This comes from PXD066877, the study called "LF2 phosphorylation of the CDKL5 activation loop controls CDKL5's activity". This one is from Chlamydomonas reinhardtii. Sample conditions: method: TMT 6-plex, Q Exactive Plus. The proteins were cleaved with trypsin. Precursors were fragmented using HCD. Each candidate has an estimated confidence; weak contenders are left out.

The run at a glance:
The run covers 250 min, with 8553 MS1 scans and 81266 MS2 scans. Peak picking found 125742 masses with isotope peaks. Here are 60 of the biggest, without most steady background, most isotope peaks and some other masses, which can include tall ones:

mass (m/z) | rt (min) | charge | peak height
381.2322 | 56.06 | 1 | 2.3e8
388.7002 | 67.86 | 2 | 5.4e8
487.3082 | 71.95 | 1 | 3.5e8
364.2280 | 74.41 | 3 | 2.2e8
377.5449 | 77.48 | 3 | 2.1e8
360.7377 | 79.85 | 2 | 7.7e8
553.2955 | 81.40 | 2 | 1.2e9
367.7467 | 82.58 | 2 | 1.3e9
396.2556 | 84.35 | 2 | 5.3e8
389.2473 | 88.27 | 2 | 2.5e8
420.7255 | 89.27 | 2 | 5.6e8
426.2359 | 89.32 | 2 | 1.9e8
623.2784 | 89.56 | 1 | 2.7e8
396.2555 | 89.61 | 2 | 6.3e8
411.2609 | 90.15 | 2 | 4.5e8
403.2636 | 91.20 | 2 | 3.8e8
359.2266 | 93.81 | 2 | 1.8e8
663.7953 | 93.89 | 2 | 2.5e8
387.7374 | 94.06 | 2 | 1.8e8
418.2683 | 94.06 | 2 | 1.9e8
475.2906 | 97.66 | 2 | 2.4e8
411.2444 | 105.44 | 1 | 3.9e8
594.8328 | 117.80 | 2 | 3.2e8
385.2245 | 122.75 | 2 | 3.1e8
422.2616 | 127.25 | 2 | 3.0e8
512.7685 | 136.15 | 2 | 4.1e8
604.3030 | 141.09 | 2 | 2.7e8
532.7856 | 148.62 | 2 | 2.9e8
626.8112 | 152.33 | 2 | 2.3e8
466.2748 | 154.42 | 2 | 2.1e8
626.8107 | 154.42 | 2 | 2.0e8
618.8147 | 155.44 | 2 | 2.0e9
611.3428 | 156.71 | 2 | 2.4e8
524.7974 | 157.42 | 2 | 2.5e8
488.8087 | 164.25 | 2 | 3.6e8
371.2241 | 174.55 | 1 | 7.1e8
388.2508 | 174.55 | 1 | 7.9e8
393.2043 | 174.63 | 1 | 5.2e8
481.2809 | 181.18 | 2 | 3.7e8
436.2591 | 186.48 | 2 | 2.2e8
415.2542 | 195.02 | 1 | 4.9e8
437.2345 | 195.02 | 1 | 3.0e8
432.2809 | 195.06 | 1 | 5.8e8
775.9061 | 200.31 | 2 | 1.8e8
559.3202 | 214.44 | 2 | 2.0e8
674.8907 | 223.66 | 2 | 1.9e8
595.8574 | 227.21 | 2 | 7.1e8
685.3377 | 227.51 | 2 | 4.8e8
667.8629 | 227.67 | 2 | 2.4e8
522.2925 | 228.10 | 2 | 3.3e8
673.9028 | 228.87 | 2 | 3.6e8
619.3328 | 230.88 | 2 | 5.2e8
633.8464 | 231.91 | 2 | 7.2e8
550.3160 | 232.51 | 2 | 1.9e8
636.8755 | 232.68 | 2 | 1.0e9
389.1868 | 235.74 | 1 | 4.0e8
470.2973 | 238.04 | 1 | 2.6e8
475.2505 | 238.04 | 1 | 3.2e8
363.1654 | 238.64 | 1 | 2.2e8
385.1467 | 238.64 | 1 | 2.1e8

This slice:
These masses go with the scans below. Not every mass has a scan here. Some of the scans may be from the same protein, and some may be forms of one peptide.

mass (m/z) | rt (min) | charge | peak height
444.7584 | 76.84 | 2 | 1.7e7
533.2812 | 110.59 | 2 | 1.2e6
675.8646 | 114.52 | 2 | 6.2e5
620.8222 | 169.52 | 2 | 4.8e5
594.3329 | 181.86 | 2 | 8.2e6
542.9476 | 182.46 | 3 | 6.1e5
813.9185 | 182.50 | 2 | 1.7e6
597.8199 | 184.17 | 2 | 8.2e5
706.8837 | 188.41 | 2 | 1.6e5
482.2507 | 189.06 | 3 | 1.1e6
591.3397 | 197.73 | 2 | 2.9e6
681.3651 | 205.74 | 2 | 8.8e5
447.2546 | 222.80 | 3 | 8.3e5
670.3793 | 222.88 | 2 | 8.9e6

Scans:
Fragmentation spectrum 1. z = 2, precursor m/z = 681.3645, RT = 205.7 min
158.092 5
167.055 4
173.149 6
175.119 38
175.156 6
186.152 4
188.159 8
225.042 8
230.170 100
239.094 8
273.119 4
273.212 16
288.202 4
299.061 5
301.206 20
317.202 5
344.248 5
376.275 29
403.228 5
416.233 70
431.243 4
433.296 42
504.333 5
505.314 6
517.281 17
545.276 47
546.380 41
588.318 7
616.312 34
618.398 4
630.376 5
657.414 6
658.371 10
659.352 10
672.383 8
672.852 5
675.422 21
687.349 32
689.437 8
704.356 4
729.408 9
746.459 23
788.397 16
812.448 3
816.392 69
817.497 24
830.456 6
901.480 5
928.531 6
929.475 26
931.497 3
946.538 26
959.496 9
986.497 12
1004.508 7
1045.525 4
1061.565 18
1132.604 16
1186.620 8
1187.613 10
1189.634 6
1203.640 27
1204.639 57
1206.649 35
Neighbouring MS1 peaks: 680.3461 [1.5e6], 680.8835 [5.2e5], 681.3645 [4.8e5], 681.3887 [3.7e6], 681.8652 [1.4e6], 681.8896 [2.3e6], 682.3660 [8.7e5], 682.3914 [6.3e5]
Matched peaks:
y1-NH3: 158.092
y1: 175.119
tag ion: 230.170
y2-NH3: 273.119
b1: 317.202
y3: 403.228
b2: 431.243
a4: 630.376
b4: 658.371
p-NH3++: 672.852
y6: 704.356
b5: 729.408
b6-H2O: 812.448
b6: 830.456
a7: 931.497
b7: 959.496
y9: 1045.525
b9: 1187.613
Top candidate: (tmt)-SNNLATELDR (fairly high, 90%)
From: Uncharacterized protein (CHLRE_12g528250v5, A0A2K3D4L8)
Probably mixed in: (tmt)-ADEAAELGK(tmt)/2 at m/z 681.39, with y1 376.275, b2 416.233, y2 433.296, b3 545.276, y3 546.380, b4 616.312, y4 675.422, b5 687.349, y5 746.459, b6 816.392, y6 817.497, b7 929.475, y7 946.538, b8 986.497, y8 1061.565

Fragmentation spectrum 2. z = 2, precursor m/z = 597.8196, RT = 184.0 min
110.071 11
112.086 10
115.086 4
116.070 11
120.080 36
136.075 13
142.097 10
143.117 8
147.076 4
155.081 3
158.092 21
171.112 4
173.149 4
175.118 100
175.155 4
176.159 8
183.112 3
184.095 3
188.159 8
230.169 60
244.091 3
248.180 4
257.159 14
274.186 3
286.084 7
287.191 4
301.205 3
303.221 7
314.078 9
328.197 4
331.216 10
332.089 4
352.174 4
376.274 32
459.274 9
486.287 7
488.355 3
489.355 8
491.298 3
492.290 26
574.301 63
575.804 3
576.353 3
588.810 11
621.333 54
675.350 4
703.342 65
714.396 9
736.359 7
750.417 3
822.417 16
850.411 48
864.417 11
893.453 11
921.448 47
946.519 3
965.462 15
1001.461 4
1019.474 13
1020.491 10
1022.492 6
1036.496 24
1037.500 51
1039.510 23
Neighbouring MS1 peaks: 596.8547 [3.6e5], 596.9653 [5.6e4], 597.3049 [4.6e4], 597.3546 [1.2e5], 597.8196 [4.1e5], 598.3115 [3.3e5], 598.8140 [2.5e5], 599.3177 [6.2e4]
Matched peaks:
immonium R-NH3: 112.086
immonium F: 120.080
internal-AV-CO: 143.117
y1-NH3: 158.092
internal-AV: 171.112
y1: 175.118
tag ion: 230.169
internal-QD: 244.091
y2-NH3: 257.159
y2: 274.186
a1: 303.221
y3-NH3: 328.197
b1: 331.216
b2: 459.274
y4: 492.290
b3: 574.301
p-H2O++: 588.810
y5: 621.333
a4: 675.350
b4: 703.342
y6: 736.359
a5: 822.417
b5: 850.411
y7: 864.417
a6: 893.453
b6: 921.448
Top candidate: (tmt)-TQDEFAVR (high, 99%)
From: acetyl-CoA C-acyltransferase (CHLRE_17g723650v5, A8J6J6)

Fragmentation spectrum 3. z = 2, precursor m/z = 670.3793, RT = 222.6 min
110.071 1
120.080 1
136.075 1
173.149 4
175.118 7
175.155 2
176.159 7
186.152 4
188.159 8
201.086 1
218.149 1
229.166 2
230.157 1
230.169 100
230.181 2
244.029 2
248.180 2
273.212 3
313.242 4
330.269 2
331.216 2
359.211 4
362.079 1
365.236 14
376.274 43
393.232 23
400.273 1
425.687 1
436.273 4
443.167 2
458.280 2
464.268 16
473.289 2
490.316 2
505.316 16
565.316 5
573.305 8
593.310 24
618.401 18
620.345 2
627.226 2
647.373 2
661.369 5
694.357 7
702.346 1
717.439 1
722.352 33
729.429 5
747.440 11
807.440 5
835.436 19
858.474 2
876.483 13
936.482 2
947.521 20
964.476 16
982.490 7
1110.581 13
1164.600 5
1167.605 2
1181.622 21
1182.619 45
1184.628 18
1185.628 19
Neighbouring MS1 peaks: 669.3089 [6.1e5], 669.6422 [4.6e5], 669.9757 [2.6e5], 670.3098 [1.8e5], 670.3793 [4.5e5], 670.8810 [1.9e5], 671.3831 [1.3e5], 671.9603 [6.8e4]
Matched peaks:
immonium Y: 136.075
internal-AE: 201.086
tag ion: 230.169
a1: 365.236
y1: 376.274
b1: 393.232
a2: 436.273
b2: 464.268
y2: 505.316
a3: 565.316
b3: 593.310
y3: 618.401
p-H2O++: 661.369
a4: 694.357
b4: 722.352
y4-H2O: 729.429
y4: 747.440
a5: 807.440
b5: 835.436
y5-H2O: 858.474
y5: 876.483
a6: 936.482
y6: 947.521
b6: 964.476
Top candidate: (tmt)-YAEELEK(tmt) (high, 99%)
From: protein-serine/threonine phosphatase (CHLRE_09g410600v5, A8J4N7)

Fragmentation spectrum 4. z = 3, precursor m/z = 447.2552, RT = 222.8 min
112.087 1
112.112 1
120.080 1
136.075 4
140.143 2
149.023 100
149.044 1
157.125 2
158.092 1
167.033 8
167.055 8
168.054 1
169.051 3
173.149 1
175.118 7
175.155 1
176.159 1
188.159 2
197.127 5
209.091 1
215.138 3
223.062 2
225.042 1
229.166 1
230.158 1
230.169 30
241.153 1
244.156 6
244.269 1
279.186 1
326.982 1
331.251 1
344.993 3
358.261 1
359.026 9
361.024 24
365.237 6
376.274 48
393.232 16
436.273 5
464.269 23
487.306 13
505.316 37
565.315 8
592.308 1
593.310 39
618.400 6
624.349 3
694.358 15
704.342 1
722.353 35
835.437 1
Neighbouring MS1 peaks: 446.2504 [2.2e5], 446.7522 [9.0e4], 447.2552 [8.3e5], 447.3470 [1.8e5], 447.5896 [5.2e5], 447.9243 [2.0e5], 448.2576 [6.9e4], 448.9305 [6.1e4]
The same neutral mass as scan 3, in a different charge state and at about the same time. The peaks in common include that scan's b1, b2, b3, b4, b5, y1, y2 and y3.
Matched peaks:
immonium Y: 136.075
tag ion: 230.169
y2-H2O++: 244.156
y1-H2O: 358.261
a1: 365.237
y1: 376.274
b1: 393.232
a2: 436.273
b2: 464.269
y2-H2O: 487.306
y2: 505.316
a3: 565.315
b3: 593.310
y3: 618.400
a4: 694.358
b4-H2O: 704.342
b4: 722.353
b5: 835.437
Top candidate: (tmt)-YAEELEK(tmt) (high, 99%)
From: protein-serine/threonine phosphatase (CHLRE_09g410600v5, A8J4N7)

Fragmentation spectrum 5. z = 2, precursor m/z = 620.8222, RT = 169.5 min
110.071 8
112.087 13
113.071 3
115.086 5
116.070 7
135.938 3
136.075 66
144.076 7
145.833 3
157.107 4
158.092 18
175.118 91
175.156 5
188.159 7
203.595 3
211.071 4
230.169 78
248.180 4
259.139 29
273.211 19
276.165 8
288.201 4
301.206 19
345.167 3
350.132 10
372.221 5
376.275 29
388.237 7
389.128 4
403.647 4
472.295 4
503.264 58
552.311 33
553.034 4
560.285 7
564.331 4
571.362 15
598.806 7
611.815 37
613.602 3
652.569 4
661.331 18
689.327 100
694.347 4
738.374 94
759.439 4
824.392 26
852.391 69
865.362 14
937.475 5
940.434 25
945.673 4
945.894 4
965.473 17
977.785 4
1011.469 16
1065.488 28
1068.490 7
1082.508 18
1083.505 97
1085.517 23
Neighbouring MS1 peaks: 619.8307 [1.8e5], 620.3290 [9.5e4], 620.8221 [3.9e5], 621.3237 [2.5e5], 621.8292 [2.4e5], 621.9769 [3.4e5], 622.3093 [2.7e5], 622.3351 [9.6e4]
Matched peaks:
immonium R-NH3: 112.087
immonium Y: 136.075
y1-H2O: 157.107
y1-NH3: 158.092
y1: 175.118
tag ion: 230.169
y2-NH3: 259.139
a1: 273.211
y2: 276.165
b1: 301.206
internal-GEY: 350.132
y3-NH3: 372.221
b2: 388.237
internal-SDGE: 389.128
b3: 503.264
y4: 552.311
b4: 560.285
p-H2O++: 611.815
a5: 661.331
b5: 689.327
y6: 738.374
a6: 824.392
b6: 852.391
a7: 937.475
y8: 940.434
b7: 965.473
Top candidate: (tmt)-ASDGEYLTR (high, 99%)
From: Uncharacterized protein (CHLRE_10g454600v5, A0A2K3DBE6)

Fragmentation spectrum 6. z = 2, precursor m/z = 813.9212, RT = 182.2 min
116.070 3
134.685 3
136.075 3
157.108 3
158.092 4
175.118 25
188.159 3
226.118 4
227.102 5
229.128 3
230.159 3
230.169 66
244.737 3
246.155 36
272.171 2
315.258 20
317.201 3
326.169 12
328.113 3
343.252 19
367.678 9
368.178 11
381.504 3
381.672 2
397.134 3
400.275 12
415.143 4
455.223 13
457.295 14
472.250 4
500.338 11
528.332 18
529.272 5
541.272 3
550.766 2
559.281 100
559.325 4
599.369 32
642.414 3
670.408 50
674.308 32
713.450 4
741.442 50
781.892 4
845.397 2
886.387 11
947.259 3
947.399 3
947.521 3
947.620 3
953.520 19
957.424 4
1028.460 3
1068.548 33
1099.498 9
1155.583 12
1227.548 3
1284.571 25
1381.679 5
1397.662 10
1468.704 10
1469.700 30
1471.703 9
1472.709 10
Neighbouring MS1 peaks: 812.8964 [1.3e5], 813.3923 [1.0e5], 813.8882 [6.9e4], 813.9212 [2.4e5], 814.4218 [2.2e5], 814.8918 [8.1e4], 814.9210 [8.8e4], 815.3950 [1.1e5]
Matched peaks:
y1-H2O: 157.108
y1-NH3: 158.092
y1: 175.118
internal-PE: 227.102
y2-NH3: 229.128
tag ion: 230.169
y2: 246.155
a1: 315.258
internal-PDD: 328.113
b1: 343.252
b2: 400.275
internal-PDDS: 415.143
y4-NH3: 455.223
b3: 457.295
y4: 472.250
a4: 500.338
b4: 528.332
y5-H2O: 541.272
y5: 559.281
b5: 599.369
a6: 642.414
b6: 670.408
y6: 674.308
a7: 713.450
b7: 741.442
y8: 886.387
b9: 953.520
y9: 957.424
y10: 1028.460
b10: 1068.548
y11: 1099.498
b11: 1155.583
y13: 1227.548
y14: 1284.571
b13: 1381.679
Top candidate: (tmt)-LGGAAAAPDDSPEAR (high, 99%)
From: Uncharacterized protein (CHLRE_12g554850v5, A8IYP5)

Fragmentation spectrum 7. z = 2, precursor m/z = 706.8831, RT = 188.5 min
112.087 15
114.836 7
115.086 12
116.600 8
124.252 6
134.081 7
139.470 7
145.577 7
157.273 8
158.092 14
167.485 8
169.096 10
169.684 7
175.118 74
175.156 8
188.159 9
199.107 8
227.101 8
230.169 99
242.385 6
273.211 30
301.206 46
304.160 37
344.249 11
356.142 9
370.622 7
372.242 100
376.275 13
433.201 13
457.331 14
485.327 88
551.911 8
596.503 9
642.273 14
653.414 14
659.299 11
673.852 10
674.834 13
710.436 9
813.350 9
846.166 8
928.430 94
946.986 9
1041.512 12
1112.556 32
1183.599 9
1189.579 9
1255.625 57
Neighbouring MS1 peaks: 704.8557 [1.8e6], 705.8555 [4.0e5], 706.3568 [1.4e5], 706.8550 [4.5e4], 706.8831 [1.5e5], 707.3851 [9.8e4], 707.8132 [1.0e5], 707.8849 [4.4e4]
Matched peaks:
immonium R-NH3: 112.087
y1-NH3: 158.092
internal-PA: 169.096
y1: 175.118
internal-TP: 199.107
internal-PE: 227.101
tag ion: 230.169
a1: 273.211
b1: 301.206
y2: 304.160
a2: 344.249
internal-PEE: 356.142
b2: 372.242
y3: 433.201
a3: 457.331
b3: 485.327
y5-NH3: 642.273
b5: 653.414
y5: 659.299
y8: 928.430
y9: 1041.512
y10: 1112.556
Top candidate: (tmt)-AALPATPEEER (high, 99%)
From: NADH:ubiquinone reductase (non-electrogenic) (CHLRE_19g750547v5, A0A2K3CNE3)

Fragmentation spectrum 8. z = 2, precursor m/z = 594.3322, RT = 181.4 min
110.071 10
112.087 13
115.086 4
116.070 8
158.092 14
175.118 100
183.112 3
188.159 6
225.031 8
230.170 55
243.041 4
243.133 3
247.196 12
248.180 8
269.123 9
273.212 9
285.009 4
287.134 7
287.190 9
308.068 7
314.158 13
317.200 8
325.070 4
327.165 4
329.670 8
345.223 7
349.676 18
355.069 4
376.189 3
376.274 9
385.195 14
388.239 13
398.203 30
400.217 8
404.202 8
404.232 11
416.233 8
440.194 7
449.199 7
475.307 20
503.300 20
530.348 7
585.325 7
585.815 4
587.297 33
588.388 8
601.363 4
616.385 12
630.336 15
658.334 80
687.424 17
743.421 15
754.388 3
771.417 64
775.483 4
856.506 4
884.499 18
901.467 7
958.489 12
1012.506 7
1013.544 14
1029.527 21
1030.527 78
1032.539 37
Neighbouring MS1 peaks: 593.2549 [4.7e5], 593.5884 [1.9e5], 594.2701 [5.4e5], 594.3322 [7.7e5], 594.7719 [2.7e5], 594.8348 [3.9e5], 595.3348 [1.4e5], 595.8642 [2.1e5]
Matched peaks:
immonium R-NH3: 112.087
y1-NH3: 158.092
y1: 175.118
tag ion: 230.170
y2-NH3: 287.134
b1: 287.190
a2: 388.239
y3-NH3: 400.217
b2: 416.233
p-H2O++: 585.325
p-NH3++: 585.815
b4: 587.297
y5: 601.363
a5: 630.336
b5: 658.334
a6: 743.421
b6-NH3: 754.388
b6: 771.417
a7: 856.506
b7: 884.499
y8: 901.467
b8: 1013.544
Top candidate: (tmt)-GEGNALLER (high, 99%)
From: Uncharacterized protein (CHLRE_12g528250v5, A0A2K3D4L8)

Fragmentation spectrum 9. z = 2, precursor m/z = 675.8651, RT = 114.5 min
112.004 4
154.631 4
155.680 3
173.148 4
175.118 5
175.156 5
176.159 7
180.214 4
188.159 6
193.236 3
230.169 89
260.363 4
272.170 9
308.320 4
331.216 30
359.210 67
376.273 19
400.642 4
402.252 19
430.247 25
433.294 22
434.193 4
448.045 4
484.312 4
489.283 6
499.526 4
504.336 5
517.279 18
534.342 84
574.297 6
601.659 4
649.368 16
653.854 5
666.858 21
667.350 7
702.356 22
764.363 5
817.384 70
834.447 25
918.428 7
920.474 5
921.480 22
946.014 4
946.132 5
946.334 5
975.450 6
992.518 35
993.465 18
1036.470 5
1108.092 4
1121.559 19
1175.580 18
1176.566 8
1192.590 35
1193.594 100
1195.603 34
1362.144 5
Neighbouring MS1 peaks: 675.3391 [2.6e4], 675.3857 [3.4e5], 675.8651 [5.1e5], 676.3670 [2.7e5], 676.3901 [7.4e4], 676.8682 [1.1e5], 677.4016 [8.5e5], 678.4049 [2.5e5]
Matched peaks:
tag ion: 230.169
a1: 331.216
b1: 359.210
y1: 376.273
a2: 402.252
b2: 430.247
y2: 433.294
a3: 489.283
b3: 517.279
y3: 534.342
b4: 574.297
y4: 649.368
p-H2O++: 666.858
p-NH3++: 667.350
b5: 702.356
b6: 817.384
y6: 834.447
b7: 918.428
y7: 921.480
b8: 975.450
y8: 992.518
Top candidate: (tmt)-EASGQDTGK(tmt) (high, 99%)
From: Uncharacterized protein (CHLRE_02g099300v5, A0A2K3E268)

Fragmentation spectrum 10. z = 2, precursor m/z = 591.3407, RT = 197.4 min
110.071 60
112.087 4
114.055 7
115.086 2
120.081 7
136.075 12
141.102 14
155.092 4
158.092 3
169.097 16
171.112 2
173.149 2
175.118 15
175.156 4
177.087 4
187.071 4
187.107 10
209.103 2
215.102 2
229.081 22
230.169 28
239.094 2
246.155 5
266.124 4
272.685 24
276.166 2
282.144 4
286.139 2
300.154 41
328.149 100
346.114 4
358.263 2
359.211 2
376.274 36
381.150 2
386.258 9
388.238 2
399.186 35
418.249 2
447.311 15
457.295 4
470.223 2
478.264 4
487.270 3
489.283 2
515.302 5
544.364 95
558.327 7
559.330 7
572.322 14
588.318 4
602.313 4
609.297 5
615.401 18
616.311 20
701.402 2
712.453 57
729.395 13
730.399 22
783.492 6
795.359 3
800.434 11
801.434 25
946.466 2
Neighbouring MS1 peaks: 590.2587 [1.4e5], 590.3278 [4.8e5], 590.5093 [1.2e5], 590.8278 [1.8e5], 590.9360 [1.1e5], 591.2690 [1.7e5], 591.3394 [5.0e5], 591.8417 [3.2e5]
Matched peaks:
b1: 114.055
internal-AP-CO: 141.102
internal-AP: 169.097
internal-VA: 171.112
internal-DV-CO: 187.107
internal-DV: 215.102
b2: 229.081
tag ion: 230.169
internal-DVA: 286.139
a3: 300.154
b3: 328.149
y1-H2O: 358.263
y1: 376.274
b4: 399.186
y2: 447.311
b5: 470.223
y3: 544.364
y4: 615.401
y5: 712.453
y6: 783.492
Top candidate: (ac)-ADVAAPAPAK(tmt) (high, 99%)
From: Histone H1 (ch1, Q39576)

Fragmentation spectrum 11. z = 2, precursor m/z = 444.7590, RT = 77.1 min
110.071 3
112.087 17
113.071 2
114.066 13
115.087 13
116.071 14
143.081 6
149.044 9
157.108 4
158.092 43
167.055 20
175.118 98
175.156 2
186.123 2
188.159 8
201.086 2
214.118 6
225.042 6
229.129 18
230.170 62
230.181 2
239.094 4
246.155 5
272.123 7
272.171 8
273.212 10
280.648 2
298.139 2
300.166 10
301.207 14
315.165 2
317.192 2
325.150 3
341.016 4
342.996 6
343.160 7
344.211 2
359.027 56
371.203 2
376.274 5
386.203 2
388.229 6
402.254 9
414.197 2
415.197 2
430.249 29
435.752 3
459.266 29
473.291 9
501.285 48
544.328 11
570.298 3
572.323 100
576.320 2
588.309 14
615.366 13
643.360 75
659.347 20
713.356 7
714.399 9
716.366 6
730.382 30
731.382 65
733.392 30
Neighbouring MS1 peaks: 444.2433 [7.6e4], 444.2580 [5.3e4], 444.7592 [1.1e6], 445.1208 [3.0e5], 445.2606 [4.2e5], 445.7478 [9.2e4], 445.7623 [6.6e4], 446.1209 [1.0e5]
Matched peaks:
immonium R-NH3: 112.087
internal-AA-CO: 115.087
internal-AA: 143.081
y1-H2O: 157.108
y1-NH3: 158.092
y1: 175.118
internal-EA: 201.086
internal-AAA: 214.118
y2-NH3: 229.129
tag ion: 230.170
y2: 246.155
internal-EAA: 272.123
a1: 273.212
y3-NH3: 300.166
b1: 301.207
y3: 317.192
internal-EAAA: 343.160
y4-NH3: 371.203
y4: 388.229
a2: 402.254
b2: 430.249
p-H2O++: 435.752
y5: 459.266
a3: 473.291
b3: 501.285
a4: 544.328
y6-H2O: 570.298
b4: 572.323
y6: 588.309
a5: 615.366
b5: 643.360
b6: 714.399
Top candidate: (tmt)-AEAAAAR (fairly high, 85%) / anything else (very low, 15%)

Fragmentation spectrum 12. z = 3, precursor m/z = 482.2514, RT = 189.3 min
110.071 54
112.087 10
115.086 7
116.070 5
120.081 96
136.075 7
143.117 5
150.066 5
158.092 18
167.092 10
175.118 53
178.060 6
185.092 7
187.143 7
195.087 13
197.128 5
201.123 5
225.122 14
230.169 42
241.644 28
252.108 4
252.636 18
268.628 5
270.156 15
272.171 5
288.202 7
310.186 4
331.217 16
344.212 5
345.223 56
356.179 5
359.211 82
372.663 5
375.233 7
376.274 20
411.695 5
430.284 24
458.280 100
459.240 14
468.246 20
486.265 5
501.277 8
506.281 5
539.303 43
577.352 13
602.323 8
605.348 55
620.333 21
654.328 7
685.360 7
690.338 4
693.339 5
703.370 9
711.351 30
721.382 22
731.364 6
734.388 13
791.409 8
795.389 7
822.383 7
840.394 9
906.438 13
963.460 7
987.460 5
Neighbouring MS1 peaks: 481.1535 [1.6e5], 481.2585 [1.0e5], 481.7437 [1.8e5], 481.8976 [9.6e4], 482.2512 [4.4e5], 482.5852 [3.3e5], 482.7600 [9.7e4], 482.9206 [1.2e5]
Matched peaks:
immonium H: 110.071
immonium R-NH3: 112.087
immonium F: 120.081
y1-NH3: 158.092
internal-GH-CO: 167.092
y1: 175.118
internal-GH: 195.087
tag ion: 230.169
y4++: 241.644
internal-GHG: 252.108
y5++: 270.156
y2: 288.202
a1: 331.217
y3: 345.223
y7++: 356.179
b1: 359.211
y8-H2O++: 411.695
a2: 430.284
b2: 458.280
y5: 539.303
a3: 577.352
b3: 605.348
y6: 654.328
y7-H2O: 693.339
y7: 711.351
b4: 734.388
b5: 791.409
y8-H2O: 822.383
y8: 840.394
b6: 906.438
b7: 963.460
y9: 987.460
Top candidate: (tmt)-EVFEGDGHGLR (high, 99%)
From: protein-serine/threonine phosphatase (CHLRE_09g410600v5, A8J4N7)

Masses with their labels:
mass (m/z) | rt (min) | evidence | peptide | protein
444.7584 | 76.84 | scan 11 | (tmt)-AEAAAAR | -
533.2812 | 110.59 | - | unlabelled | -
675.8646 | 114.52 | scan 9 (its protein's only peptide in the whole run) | (tmt)-EASGQDTGK(tmt) | Uncharacterized protein (A0A2K3E268) (rests on one peptide)
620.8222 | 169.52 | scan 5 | (tmt)-ASDGEYLTR | Uncharacterized protein (A0A2K3DBE6)
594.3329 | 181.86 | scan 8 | (tmt)-GEGNALLER | Uncharacterized protein (A0A2K3D4L8)
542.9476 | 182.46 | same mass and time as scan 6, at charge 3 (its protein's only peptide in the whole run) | (tmt)-LGGAAAAPDDSPEAR | Uncharacterized protein (A8IYP5) (rests on one peptide)
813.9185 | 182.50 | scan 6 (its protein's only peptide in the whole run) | (tmt)-LGGAAAAPDDSPEAR | Uncharacterized protein (A8IYP5) (rests on one peptide)
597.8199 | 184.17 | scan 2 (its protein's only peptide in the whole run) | (tmt)-TQDEFAVR | acetyl-CoA C-acyltransferase (A8J6J6) (rests on one peptide)
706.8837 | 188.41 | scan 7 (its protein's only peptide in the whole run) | (tmt)-AALPATPEEER | NADH:ubiquinone reductase (non-electrogenic) (A0A2K3CNE3) (rests on one peptide)
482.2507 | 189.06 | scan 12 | (tmt)-EVFEGDGHGLR | protein-serine/threonine phosphatase (A8J4N7)
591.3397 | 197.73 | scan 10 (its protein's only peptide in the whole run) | (ac)-ADVAAPAPAK(tmt) | ch1 (rests on one peptide)
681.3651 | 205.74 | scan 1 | (tmt)-SNNLATELDR | Uncharacterized protein (A0A2K3D4L8)
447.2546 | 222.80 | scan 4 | (tmt)-YAEELEK(tmt) | protein-serine/threonine phosphatase (A8J4N7)
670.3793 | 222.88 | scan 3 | (tmt)-YAEELEK(tmt) | protein-serine/threonine phosphatase (A8J4N7)

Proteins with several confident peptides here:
- Scans 1 and 8: 2 peptides of Uncharacterized protein (CHLRE_12g528250v5, A0A2K3D4L8). These scans cover residues 139-148 and 1309-1317 of its 1622 residues.
- Scans 3, 4 and 12: 2 peptides of protein-serine/threonine phosphatase (CHLRE_09g410600v5, A8J4N7). These scans cover residues 13-23 and 109-115 of its 361 residues.